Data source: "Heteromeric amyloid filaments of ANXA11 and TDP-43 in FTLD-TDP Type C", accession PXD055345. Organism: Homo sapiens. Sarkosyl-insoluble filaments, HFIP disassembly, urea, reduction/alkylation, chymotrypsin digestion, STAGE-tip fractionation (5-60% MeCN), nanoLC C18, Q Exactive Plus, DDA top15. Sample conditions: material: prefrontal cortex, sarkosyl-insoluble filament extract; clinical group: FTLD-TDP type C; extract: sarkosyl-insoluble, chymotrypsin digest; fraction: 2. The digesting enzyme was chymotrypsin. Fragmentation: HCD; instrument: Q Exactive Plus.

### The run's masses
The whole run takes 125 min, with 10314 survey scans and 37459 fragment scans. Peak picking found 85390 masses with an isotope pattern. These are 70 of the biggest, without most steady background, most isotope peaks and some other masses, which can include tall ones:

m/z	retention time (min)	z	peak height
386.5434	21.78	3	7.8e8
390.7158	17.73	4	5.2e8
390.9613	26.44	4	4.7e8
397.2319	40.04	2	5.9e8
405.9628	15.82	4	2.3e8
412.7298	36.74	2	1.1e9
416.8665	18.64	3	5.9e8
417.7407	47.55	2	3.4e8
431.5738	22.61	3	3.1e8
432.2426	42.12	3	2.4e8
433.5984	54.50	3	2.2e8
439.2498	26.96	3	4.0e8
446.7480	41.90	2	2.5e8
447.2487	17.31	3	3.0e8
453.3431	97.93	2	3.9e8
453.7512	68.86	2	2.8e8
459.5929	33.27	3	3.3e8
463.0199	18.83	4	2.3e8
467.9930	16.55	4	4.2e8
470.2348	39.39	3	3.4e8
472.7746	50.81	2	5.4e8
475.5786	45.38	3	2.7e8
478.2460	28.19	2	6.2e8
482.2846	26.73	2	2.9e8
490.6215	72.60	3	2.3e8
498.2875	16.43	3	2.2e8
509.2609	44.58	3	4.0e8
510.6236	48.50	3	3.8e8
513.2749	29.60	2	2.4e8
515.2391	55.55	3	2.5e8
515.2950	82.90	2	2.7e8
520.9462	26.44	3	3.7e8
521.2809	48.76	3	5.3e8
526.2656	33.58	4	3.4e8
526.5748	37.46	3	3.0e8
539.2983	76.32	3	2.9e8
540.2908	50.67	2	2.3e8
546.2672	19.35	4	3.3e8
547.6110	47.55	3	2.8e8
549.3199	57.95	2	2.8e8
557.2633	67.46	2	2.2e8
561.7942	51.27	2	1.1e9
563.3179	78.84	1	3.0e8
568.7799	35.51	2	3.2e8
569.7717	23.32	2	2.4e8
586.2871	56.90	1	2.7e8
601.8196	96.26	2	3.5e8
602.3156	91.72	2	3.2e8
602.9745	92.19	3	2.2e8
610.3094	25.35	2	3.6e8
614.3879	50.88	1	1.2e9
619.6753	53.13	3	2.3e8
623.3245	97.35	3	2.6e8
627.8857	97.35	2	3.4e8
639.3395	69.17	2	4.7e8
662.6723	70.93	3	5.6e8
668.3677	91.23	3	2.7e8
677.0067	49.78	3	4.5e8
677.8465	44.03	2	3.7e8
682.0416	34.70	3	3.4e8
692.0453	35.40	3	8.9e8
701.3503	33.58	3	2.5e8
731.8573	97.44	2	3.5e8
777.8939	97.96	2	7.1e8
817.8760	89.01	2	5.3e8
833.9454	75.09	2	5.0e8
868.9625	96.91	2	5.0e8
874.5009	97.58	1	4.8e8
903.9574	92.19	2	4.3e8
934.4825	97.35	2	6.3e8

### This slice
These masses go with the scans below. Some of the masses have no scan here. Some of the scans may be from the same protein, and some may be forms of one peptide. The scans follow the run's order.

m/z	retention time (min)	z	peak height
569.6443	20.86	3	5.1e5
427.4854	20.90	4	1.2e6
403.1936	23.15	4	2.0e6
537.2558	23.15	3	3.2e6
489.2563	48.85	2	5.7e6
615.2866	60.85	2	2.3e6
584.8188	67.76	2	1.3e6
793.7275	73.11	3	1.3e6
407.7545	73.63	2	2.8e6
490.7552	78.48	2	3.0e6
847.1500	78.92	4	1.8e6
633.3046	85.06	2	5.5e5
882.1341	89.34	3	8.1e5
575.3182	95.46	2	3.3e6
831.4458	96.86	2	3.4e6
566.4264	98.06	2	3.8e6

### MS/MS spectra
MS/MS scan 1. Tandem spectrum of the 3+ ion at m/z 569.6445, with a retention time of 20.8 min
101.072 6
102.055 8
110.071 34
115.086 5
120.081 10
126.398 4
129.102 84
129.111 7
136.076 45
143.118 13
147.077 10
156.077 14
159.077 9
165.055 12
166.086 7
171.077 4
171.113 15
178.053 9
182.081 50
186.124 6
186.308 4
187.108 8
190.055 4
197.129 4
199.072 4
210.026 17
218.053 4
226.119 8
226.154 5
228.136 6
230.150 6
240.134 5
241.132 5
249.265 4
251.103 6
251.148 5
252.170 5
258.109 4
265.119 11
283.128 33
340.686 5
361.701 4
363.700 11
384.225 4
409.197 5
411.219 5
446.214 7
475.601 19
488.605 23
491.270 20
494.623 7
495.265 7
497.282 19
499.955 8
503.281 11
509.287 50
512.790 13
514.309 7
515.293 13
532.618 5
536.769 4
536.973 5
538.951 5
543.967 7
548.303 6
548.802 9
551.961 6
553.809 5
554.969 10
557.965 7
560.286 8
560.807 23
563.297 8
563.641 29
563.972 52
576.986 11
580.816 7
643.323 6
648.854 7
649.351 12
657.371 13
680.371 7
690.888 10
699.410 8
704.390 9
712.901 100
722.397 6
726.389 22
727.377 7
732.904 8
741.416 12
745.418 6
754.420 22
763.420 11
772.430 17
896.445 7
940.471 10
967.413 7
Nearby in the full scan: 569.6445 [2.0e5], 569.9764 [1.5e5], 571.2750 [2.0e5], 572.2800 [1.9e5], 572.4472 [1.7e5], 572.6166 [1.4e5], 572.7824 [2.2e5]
Ranked matches:
  TRKQPDVDRVTKTY 99%
Source protein: Microtubule-actin cross-linking factor 1, isoforms 6/7 (MACF1, O94854)
Fragment annotation:
101.072 → imm Q
136.076 → imm Y
182.081 → y1
241.132 → b2-17
265.119 → y2-18
283.128 → y2
363.700 → b6(2+)
384.225 → y6(2+)
411.219 → y3
491.270 → y8(2+)
497.282 → b4-17
514.309 → b4
548.802 → b9(2+)
563.641 → parent-18(3+)
563.972 → parent-17(3+)
648.854 → b11(2+)
704.390 → b12-17(2+)
712.901 → b12(2+)
726.389 → b6
754.420 → b13-18(2+)
763.420 → b13(2+)

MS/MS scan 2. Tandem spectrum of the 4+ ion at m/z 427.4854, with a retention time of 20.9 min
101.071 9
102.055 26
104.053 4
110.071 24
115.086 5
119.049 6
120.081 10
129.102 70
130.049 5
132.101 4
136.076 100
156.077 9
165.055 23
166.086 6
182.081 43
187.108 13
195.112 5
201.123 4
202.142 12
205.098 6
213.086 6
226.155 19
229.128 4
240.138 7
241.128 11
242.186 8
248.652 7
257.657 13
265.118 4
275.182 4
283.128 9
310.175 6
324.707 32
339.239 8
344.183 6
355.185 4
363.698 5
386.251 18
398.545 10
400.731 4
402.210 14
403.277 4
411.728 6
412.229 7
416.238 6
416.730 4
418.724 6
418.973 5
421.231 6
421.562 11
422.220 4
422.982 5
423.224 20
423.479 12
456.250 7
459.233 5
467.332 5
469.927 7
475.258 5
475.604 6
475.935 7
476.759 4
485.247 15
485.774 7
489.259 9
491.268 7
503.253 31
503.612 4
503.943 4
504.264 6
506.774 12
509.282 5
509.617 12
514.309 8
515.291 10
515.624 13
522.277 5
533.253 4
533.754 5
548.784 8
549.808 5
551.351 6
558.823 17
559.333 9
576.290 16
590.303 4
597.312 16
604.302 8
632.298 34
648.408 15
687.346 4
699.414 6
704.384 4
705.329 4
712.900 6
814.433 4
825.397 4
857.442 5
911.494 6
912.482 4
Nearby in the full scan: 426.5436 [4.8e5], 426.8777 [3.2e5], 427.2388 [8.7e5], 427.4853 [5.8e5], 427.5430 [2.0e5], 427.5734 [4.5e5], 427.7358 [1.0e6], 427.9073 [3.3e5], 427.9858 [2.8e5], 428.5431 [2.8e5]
Same neutral mass as scan 1, in a different charge state and at about the same time. Recurring here: that scan's b4, b6(2+), b12(2+), y1, y2 and y8(2+).
Ranked matches:
  TRKQPDVDRVTKTY 90%
Source protein: Microtubule-actin cross-linking factor 1, isoforms 6/7 (MACF1, O94854)
Fragment annotation:
101.071 → imm Q
136.076 → imm Y
182.081 → y1
241.128 → b2-17
248.652 → b4-18(2+)
257.657 → b4(2+)
265.118 → y2-18
283.128 → y2
355.185 → b6-17(2+)
363.698 → b6(2+)
386.251 → b3
398.545 → y10(3+)
422.982 → parent-18(4+)
423.224 → parent-17(4+)
423.479 → parent-17(4+) 13C
475.604 → b12(3+)
475.935 → b12(3+) 13C
491.268 → y8(2+)
509.282 → b13(3+)
514.309 → b4
548.784 → y9(2+)
597.312 → y10(2+)
704.384 → b12-17(2+)
712.900 → b12(2+)

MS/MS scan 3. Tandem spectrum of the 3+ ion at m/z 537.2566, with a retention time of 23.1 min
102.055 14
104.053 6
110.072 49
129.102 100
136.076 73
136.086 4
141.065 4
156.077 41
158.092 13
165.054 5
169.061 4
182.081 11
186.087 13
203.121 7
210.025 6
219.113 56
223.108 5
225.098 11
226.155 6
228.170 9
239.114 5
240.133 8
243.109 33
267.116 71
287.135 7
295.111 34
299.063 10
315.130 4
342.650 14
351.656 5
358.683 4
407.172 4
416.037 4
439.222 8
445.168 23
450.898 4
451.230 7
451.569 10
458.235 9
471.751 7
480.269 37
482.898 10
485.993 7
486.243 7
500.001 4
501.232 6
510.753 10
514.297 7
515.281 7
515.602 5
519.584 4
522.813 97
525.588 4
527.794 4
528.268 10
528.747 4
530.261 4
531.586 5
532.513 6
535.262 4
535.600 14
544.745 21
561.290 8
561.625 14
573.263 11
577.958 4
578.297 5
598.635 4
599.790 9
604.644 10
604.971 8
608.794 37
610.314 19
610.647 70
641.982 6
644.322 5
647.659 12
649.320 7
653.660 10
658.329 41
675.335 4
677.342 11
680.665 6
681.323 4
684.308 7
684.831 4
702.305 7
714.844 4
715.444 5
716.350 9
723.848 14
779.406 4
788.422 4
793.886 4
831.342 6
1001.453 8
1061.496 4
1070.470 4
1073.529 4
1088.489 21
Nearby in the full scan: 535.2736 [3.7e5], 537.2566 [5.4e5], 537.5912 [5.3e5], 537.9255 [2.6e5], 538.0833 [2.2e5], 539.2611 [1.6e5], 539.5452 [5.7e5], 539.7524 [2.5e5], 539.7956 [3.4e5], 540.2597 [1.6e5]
Ranked matches:
  YMVKSGLEEKSDSH 99%
Source protein: Heme A synthase COX15 (COX15, Q7KZN9)
Fragment annotation:
102.055 → imm E
104.053 → imm M
110.072 → imm H
136.076 → imm Y
156.077 → y1
225.098 → y2-18
228.170 → internal VK
243.109 → y2
267.116 → a2
287.135 → y5(2+)
295.111 → b2
342.650 → y6-18(2+)
351.656 → y6(2+)
407.172 → y7-18(2+)
439.222 → y12(3+)
445.168 → y4
482.898 → y13(3+)
501.232 → y9(2+)
544.745 → y10(2+)
573.263 → y5
599.790 → y11-18(2+)
608.794 → y11(2+)
649.320 → y12-18(2+)
658.329 → y12(2+)
702.305 → y6
714.844 → y13-18(2+)
723.848 → y13(2+)
779.406 → b7
831.342 → y7
1001.453 → y9
1070.470 → y10-18
1088.489 → y10

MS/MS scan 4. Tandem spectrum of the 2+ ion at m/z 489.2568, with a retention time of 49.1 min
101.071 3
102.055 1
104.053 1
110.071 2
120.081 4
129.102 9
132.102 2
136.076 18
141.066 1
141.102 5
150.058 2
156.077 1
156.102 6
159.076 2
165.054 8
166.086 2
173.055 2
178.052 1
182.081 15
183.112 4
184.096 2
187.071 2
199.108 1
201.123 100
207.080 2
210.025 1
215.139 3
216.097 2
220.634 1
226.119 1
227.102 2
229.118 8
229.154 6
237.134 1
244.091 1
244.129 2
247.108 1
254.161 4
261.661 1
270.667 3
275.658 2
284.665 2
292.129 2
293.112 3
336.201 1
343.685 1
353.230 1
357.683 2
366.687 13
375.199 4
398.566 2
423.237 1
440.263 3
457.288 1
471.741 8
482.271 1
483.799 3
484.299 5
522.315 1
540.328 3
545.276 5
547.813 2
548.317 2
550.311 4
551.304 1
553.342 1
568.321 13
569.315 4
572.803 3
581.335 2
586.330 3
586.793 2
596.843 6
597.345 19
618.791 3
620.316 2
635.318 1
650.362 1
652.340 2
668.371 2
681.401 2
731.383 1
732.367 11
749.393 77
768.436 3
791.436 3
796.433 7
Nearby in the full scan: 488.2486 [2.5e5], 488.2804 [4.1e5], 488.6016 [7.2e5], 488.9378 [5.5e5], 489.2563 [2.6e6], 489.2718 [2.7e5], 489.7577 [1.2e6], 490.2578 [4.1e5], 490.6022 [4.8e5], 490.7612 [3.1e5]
Ranked matches:
  DIPRVSQY 99%
Source protein: Heme A synthase COX15 (COX15, Q7KZN9)
Fragment annotation:
101.071 → imm Q
136.076 → imm Y
182.081 → y1
201.123 → a2
216.097 → internal SQ
229.118 → b2
254.161 → internal PR
292.129 → y2-18
293.112 → y2-17
353.230 → internal PRV
366.687 → y6-17(2+)
375.199 → y6(2+)
440.263 → internal PRVS
482.271 → b4
553.342 → a5
568.321 → internal PRVSQ
581.335 → b5
635.318 → y5-17
650.362 → b6-18
652.340 → y5
668.371 → b6
731.383 → y6-18
732.367 → y6-17
749.393 → y6
768.436 → a7
796.433 → b7

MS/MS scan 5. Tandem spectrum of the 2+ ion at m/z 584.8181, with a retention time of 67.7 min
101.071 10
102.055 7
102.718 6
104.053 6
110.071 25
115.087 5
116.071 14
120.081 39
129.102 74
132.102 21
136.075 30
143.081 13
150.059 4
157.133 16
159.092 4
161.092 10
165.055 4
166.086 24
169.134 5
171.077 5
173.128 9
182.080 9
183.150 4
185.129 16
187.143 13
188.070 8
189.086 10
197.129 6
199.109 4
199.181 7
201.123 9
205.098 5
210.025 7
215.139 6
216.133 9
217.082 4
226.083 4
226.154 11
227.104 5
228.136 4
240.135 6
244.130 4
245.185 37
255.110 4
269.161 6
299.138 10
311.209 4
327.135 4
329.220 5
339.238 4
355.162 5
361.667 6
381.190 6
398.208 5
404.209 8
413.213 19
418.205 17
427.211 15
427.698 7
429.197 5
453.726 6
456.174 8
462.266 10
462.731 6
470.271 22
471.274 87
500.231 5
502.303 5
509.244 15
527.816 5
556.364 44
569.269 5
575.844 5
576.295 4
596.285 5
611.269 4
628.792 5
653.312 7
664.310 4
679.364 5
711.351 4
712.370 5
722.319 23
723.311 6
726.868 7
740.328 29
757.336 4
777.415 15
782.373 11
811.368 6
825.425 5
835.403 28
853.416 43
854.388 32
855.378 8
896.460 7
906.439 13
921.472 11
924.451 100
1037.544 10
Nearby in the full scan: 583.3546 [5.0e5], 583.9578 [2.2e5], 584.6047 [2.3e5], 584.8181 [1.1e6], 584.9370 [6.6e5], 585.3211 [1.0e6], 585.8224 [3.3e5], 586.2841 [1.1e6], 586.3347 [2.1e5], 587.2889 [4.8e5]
Ranked matches:
  AATHQSGSLALL 99%
Source protein: Heme A synthase COX15 (COX15, Q7KZN9)
Fragment annotation:
101.071 → imm Q
110.071 → imm H
115.087 → a2
132.102 → y1
143.081 → b2
216.133 → a3
244.130 → b3
245.185 → y2
361.667 → b8-18(2+)
381.190 → b4
418.205 → b9-18(2+)
427.211 → b9(2+)
453.726 → b10-18(2+)
462.731 → b10(2+)
509.244 → b5
596.285 → b6
722.319 → b8-18
723.311 → b8-17
740.328 → b8
825.425 → a9
835.403 → b9-18
853.416 → b9
896.460 → a10
906.439 → b10-18
924.451 → b10
1037.544 → b11

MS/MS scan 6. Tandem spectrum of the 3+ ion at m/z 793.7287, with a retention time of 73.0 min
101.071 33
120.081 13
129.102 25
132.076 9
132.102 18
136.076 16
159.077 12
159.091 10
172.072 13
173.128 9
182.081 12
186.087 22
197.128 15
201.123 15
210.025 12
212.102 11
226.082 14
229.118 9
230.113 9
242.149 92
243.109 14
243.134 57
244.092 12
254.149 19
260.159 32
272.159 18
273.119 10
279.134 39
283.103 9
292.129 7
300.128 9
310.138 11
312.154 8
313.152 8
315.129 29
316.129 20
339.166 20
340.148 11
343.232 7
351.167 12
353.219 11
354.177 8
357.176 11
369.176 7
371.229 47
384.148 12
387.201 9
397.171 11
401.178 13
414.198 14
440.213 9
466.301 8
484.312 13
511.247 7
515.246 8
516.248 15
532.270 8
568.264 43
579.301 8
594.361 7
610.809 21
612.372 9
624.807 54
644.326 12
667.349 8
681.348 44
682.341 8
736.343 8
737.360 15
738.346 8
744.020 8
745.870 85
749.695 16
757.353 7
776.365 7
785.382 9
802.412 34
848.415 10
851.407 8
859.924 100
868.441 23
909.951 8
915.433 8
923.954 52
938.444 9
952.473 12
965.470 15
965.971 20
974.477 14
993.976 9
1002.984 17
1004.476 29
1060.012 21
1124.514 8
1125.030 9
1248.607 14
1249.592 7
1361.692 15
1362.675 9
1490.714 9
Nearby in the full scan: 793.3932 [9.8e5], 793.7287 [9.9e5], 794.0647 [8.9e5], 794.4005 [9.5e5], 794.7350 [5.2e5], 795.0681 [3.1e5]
Ranked matches:
  ANEVNAHRDQIIELDQTGNQL picked at isotope +1 99%
Source protein: Microtubule-actin cross-linking factor 1, isoforms 6/7 (MACF1, O94854)
Fragment annotation:
101.071 → imm Q
132.102 → y1
159.077 → internal TG
172.072 → internal GN
186.087 → b2
201.123 → internal EV-28
212.102 → internal QT-18
226.082 → internal NE-18
229.118 → internal EV
230.113 → internal QT
242.149 → y2-18
243.109 → internal NQ
243.134 → y2-17
244.092 → internal NE
260.159 → y2
273.119 → internal TGN
300.128 → internal GNQ
315.129 → b3
357.176 → y3-17
397.171 → b4-17
401.178 → internal QTGN
414.198 → b4
515.246 → y5-17
516.248 → y5-17 13C
532.270 → y5
568.264 → b10(2+)
624.807 → b11(2+)
681.348 → b12(2+)
736.343 → b7
737.360 → b13-17(2+)
745.870 → b13(2+)
757.353 → y7-18
802.412 → b14(2+)
851.407 → b15-17(2+)
859.924 → b15(2+)
915.433 → b16-17(2+)
923.954 → b16(2+)
965.470 → b17-18(2+)
965.971 → b17-17(2+)
974.477 → b17(2+)
993.976 → b18-18(2+)
1002.984 → b18(2+)
1060.012 → b19(2+)
1248.607 → b11
1361.692 → b12

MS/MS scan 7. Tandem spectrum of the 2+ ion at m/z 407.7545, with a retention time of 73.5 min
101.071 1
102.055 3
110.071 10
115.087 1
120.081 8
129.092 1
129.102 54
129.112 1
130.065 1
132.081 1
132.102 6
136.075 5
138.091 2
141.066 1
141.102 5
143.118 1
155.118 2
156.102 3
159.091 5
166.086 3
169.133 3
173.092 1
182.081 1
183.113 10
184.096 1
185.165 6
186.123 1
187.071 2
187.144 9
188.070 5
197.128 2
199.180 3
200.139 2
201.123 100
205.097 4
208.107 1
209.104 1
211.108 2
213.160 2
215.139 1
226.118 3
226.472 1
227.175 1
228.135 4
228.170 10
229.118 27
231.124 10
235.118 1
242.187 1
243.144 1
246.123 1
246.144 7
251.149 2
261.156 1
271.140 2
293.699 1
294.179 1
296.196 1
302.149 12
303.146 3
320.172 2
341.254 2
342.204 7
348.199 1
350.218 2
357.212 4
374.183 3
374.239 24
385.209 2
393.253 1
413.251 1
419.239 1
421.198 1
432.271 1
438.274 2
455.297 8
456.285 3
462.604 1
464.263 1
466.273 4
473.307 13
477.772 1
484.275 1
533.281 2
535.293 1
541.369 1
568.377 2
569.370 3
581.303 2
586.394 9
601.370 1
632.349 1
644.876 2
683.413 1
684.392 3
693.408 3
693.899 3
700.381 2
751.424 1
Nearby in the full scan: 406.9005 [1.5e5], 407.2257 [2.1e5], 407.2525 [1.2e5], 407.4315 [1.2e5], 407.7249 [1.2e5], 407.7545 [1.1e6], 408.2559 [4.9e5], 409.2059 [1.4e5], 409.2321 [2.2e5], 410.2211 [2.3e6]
Ranked matches:
  DLLVKNL 90%
Source protein: Calcyclin-binding protein (CACYBP, Q9HB71)
Fragment annotation:
132.102 → y1
185.165 → internal LV-28
199.180 → internal LL-28
201.123 → a2
211.108 → b2-18
213.160 → internal LV
227.175 → internal LL
228.135 → y2-18
228.170 → internal VK
229.118 → b2
243.144 → internal KN
246.144 → y2
293.699 → y5(2+)
341.254 → internal LVK
342.204 → b3
357.212 → y3-17
374.239 → y3
455.297 → y4-18
456.285 → y4-17
473.307 → y4
541.369 → a5
569.370 → b5
586.394 → y5
683.413 → b6

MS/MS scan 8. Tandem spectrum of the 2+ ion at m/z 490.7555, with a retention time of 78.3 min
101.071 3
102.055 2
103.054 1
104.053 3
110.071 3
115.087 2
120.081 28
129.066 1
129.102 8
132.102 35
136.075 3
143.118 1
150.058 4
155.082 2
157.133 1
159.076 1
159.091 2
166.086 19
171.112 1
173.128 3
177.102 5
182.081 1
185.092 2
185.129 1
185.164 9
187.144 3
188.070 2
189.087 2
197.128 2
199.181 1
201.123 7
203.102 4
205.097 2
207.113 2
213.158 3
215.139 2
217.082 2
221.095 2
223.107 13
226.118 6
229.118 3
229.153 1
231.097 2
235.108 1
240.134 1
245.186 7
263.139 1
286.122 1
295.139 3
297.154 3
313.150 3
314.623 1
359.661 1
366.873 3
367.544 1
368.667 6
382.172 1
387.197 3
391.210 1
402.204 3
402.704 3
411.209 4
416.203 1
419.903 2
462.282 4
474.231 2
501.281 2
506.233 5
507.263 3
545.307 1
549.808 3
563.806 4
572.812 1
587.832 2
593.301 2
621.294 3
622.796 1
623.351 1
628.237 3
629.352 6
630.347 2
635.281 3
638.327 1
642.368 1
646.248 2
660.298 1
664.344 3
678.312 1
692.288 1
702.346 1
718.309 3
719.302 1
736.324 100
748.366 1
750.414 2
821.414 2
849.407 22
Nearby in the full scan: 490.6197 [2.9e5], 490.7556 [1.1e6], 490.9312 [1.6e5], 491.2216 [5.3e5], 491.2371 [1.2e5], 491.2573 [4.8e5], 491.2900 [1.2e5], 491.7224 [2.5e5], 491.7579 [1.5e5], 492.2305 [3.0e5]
Ranked matches:
  TERSFDLL 99%
Source protein: Calcyclin-binding protein (CACYBP, Q9HB71)
Fragment annotation:
102.055 → imm E
120.081 → imm F
132.102 → y1
201.123 → internal DL-28
203.102 → a2
207.113 → internal SF-28
229.118 → internal DL
231.097 → b2
235.108 → internal SF
245.186 → y2
359.661 → b6-18(2+)
368.667 → b6(2+)
387.197 → b3
391.210 → internal RSF
416.203 → b7-18(2+)
474.231 → b4
506.233 → internal RSFD
593.301 → a5
621.294 → b5
718.309 → b6-18
719.302 → b6-17
736.324 → b6
750.414 → y6
821.414 → a7
849.407 → b7

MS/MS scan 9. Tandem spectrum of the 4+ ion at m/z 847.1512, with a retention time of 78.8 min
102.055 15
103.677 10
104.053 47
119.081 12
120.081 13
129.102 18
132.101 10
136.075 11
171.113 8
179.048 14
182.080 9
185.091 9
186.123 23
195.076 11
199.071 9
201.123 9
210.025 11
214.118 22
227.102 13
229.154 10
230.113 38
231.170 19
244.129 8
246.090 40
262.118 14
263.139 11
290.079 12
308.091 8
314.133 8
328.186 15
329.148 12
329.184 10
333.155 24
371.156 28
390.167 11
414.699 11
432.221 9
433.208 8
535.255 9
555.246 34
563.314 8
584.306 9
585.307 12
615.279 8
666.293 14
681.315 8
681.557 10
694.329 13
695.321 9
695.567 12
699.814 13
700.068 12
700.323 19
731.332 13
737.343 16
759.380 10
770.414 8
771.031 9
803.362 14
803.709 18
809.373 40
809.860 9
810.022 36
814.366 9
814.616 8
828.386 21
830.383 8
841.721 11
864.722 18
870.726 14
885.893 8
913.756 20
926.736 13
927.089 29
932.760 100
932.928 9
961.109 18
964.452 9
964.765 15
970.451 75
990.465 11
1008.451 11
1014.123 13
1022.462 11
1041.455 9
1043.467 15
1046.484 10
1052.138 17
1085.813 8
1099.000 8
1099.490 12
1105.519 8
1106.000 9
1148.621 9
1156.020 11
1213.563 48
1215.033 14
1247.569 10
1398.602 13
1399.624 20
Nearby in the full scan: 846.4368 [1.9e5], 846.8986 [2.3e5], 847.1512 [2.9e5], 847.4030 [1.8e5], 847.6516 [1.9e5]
Ranked matches:
  TQVEKEC[Carbamidomethyl]KEKEKPSYDTETDPSEGLMNVL picked at isotope +1 98%
Source protein: Calcyclin-binding protein (CACYBP, Q9HB71)
Fragment annotation:
102.055 → imm E
104.053 → imm M
132.101 → y1
136.075 → imm Y
230.113 → b2
231.170 → y2
314.133 → internal TDP
328.186 → y3-17
329.184 → b3
371.156 → internal PSEG
615.279 → internal PSEGLM
694.329 → b17(3+)
737.343 → b18(3+)
759.380 → b12(2+)
771.031 → b19(3+)
809.373 → b20(3+)
841.721 → b21(3+)
870.726 → b22(3+)
913.756 → b23(3+)
932.760 → b24(3+)
970.451 → b25(3+)
990.465 → b16(2+)
1014.123 → b26(3+)
1052.138 → b27(3+)
1105.519 → b18(2+)
1156.020 → b19(2+)
1213.563 → b20(2+)
1398.602 → b24(2+)

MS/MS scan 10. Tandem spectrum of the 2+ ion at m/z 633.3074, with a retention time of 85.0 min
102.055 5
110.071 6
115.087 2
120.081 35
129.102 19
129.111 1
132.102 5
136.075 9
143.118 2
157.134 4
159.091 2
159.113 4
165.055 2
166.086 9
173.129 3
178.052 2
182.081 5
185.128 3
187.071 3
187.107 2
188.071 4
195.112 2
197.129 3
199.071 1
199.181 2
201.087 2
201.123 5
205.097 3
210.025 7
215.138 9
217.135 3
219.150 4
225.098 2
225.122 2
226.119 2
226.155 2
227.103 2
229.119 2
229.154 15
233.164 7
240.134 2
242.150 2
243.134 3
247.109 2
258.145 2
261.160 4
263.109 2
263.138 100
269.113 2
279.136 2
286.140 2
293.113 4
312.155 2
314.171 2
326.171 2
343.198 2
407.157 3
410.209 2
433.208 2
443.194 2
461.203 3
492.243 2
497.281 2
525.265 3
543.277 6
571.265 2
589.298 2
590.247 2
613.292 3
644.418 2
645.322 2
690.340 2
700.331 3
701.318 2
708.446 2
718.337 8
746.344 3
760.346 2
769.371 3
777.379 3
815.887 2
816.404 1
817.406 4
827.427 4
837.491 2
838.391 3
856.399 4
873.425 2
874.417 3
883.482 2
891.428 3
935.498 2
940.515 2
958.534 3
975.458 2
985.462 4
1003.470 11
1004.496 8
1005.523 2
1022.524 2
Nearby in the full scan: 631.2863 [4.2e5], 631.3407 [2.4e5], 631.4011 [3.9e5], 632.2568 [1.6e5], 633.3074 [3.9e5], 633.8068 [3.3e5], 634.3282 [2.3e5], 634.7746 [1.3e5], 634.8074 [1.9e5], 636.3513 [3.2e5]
Ranked matches:
  ADVKEPESFPF 99%
Source protein: Ras-related protein Rab-9A (RAB9A, P51151)
Fragment annotation:
102.055 → imm E
120.081 → imm F
166.086 → y1
187.071 → b2
227.103 → internal EP
258.145 → a3
263.138 → y2
286.140 → b3
312.155 → b6-17(2+)
343.198 → internal DVK
410.209 → y3
461.203 → internal PESF
525.265 → b5-18
543.277 → b5
769.371 → b7
838.391 → b8-18
856.399 → b8
985.462 → b9-18
1003.470 → b9

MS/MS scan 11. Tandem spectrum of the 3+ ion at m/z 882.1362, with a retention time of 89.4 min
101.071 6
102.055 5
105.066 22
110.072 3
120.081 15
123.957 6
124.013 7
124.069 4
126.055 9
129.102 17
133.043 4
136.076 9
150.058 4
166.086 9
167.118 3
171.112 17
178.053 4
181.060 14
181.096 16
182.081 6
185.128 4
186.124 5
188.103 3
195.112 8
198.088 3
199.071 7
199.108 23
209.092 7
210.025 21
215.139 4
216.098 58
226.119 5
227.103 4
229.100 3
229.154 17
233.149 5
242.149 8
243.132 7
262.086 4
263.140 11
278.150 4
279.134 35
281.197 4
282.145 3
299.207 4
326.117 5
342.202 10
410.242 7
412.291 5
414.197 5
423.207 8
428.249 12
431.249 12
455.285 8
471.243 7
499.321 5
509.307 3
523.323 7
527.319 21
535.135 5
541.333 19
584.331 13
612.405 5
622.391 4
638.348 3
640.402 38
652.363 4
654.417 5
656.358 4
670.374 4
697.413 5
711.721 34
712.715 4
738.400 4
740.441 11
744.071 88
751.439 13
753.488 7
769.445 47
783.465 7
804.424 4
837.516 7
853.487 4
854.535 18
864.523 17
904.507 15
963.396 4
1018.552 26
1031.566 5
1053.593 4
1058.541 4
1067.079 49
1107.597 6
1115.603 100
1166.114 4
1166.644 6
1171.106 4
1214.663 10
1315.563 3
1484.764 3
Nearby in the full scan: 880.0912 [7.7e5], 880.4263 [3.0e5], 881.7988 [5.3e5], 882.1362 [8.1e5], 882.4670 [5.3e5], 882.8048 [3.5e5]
Ranked matches:
  SQPTPPPMPILSQSEAKNPRINQL picked at isotope +1 90%
Source protein: Microtubule-actin cross-linking factor 1, isoforms 6/7 (MACF1, O94854)
Fragment annotation:
101.071 → imm Q
102.055 → imm E
188.103 → a2
198.088 → b2-18
199.071 → b2-17
216.098 → b2
242.149 → y2-18
243.132 → y2-17
414.197 → b4
423.207 → internal PPPM
527.319 → y9(2+)
740.441 → y6
904.507 → y16(2+)
1018.552 → y18(2+)
1067.079 → y19(2+)
1115.603 → y20(2+)
1166.114 → y21(2+)
1214.663 → y22(2+)
1484.764 → y13

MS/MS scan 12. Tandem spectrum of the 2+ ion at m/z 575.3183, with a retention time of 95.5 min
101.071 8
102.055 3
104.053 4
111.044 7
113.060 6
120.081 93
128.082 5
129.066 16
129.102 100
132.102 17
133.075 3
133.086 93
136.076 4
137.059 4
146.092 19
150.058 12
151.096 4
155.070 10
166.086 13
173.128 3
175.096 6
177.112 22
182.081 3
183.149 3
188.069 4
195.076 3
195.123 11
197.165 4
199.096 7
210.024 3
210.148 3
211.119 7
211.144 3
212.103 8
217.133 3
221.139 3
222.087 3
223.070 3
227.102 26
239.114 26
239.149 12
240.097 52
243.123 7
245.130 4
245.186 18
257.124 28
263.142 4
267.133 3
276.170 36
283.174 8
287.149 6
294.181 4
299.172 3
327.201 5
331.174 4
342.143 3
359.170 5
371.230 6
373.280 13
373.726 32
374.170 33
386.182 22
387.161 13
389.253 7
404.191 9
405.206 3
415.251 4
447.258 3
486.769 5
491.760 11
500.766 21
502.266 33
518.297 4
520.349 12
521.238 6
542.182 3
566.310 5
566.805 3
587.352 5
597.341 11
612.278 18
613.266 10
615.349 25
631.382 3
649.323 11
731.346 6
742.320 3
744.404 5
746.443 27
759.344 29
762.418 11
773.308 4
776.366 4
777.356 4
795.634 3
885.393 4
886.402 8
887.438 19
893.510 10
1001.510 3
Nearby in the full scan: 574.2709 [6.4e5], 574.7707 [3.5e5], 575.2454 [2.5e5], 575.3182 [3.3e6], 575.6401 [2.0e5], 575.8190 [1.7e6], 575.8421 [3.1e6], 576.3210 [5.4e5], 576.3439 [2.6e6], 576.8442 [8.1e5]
Ranked matches:
  QQFPEFKIL 99%
Source protein: Heme A synthase COX15 (COX15, Q7KZN9)
Fragment annotation:
101.071 → a1
102.055 → imm E
120.081 → imm F
132.102 → y1
239.114 → b2-18
240.097 → b2-17
245.186 → y2
257.124 → b2
373.280 → y3
373.726 → y6(2+)
374.170 → internal FPE
386.182 → b3-18
387.161 → b3-17
389.253 → internal FKI
404.191 → b3
447.258 → y7(2+)
500.766 → b8-18(2+)
502.266 → internal PEFK
518.297 → internal EFKI
520.349 → y4
521.238 → internal FPEF
566.310 → parent-18(2+)
566.805 → parent-17(2+)
612.278 → b5-18
613.266 → b5-17
615.349 → internal PEFKI
631.382 → y5-18
746.443 → y6
759.344 → b6-18
777.356 → b6
887.438 → b7-18
893.510 → y7
1001.510 → b8-17

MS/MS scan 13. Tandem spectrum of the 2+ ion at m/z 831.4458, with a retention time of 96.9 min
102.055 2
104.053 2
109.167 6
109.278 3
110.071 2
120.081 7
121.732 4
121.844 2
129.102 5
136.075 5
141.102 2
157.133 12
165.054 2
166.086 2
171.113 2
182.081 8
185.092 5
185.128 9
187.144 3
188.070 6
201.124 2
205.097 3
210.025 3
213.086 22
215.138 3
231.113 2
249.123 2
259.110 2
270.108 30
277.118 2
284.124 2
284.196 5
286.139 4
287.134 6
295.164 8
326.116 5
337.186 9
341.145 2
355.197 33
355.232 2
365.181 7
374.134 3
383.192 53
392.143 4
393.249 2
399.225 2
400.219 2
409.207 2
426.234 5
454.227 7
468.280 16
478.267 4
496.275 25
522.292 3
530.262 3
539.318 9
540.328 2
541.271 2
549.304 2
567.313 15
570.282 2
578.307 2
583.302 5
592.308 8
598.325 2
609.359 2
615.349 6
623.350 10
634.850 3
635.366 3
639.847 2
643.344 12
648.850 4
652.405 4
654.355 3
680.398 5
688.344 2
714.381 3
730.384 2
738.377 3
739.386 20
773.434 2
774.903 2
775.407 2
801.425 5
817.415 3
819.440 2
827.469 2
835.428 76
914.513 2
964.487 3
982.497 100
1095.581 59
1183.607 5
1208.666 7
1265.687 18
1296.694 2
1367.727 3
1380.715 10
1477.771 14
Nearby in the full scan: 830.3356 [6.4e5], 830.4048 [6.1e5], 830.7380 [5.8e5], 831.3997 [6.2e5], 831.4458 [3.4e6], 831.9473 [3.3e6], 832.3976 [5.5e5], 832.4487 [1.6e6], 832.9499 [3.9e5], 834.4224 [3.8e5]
Ranked matches:
  LAPDGLIFPDRATLY 98%
Source protein: Protein arginine N-methyltransferase 1 (PRMT1, Q99873)
Fragment annotation:
120.081 → imm F
136.075 → imm Y
157.133 → a2
171.113 → internal GL
182.081 → y1
185.092 → internal PD-28
185.128 → b2
187.144 → internal TL-28
213.086 → internal PD
215.138 → internal TL
270.108 → internal PDG
284.124 → internal APD
284.196 → internal GLI
286.139 → internal DGL
295.164 → y2
341.145 → internal APDG
383.192 → internal PDGL
399.225 → internal DGLI
426.234 → a5
454.227 → b5
496.275 → internal PDGLI
539.318 → a6
541.271 → internal PDRAT
549.304 → b6-18
567.313 → b6
598.325 → b11(2+)
623.350 → y5
643.344 → internal PDGLIF
652.405 → a7
654.355 → internal PDRATL
680.398 → b7
730.384 → y13-18(2+)
738.377 → y6
739.386 → y13(2+)
774.903 → y14(2+)
775.407 → y14(2+) 13C
817.415 → y7-18
827.469 → b8
835.428 → y7
964.487 → y8-18
982.497 → y8
1095.581 → y9
1208.666 → y10
1265.687 → y11
1367.727 → b13
1380.715 → y12
1477.771 → y13

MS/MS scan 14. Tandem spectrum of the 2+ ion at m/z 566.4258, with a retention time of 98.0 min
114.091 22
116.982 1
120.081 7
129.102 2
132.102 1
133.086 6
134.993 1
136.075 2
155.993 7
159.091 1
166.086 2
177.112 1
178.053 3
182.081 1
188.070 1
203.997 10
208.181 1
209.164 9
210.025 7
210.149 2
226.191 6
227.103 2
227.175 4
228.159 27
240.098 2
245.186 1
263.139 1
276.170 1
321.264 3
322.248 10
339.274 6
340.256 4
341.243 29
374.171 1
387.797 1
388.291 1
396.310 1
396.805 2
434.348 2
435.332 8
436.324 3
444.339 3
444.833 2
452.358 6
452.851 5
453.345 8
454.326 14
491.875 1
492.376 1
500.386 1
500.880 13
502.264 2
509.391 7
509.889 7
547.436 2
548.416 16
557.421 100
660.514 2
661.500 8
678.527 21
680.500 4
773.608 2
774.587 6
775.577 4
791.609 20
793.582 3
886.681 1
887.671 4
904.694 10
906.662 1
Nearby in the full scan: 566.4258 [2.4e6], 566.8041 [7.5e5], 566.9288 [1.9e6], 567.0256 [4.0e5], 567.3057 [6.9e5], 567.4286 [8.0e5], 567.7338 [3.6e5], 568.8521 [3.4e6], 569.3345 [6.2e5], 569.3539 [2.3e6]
Ranked matches: unassigned

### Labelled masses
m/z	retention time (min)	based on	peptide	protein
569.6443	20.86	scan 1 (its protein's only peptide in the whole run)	TRKQPDVDRVTKTY	MACF1 (rests on one peptide)
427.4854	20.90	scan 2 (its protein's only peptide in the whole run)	TRKQPDVDRVTKTY	MACF1 (rests on one peptide)
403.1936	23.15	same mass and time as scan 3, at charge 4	YMVKSGLEEKSDSH	COX15
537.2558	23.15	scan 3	YMVKSGLEEKSDSH	COX15
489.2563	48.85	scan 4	DIPRVSQY	COX15
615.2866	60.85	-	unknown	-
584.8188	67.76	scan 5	AATHQSGSLALL	COX15
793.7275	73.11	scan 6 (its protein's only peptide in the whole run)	ANEVNAHRDQIIELDQTGNQL picked at isotope +1	MACF1 (rests on one peptide)
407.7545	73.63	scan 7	DLLVKNL	CACYBP
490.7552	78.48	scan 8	TERSFDLL	CACYBP
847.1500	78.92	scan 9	TQVEKEC[Carbamidomethyl]KEKEKPSYDTETDPSEGLMNVL picked at isotope +1	CACYBP
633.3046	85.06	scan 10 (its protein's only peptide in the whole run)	ADVKEPESFPF	RAB9A (rests on one peptide)
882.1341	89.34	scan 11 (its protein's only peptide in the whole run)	SQPTPPPMPILSQSEAKNPRINQL picked at isotope +1	MACF1 (rests on one peptide)
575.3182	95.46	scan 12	QQFPEFKIL	COX15
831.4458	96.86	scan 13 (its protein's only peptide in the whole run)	LAPDGLIFPDRATLY	PRMT1 (rests on one peptide)
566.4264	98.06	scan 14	unknown	-

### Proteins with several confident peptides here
- Scans 1, 2, 6 and 11: 3 peptides of Microtubule-actin cross-linking factor 1, isoforms 6/7 (MACF1, O94854). These scans cover residues 2616-2636, 3058-3071 and 3096-3119 of its 3515 residues.
- Scans 3, 4, 5 and 12: 4 peptides of Heme A synthase COX15 (COX15, Q7KZN9). These scans cover residues 125-133, 200-221 and 384-395 of its 410 residues.
- Scans 7, 8 and 9: 3 peptides of Calcyclin-binding protein (CACYBP, Q9HB71). These scans cover residues 109-120 and 167-195 of its 228 residues.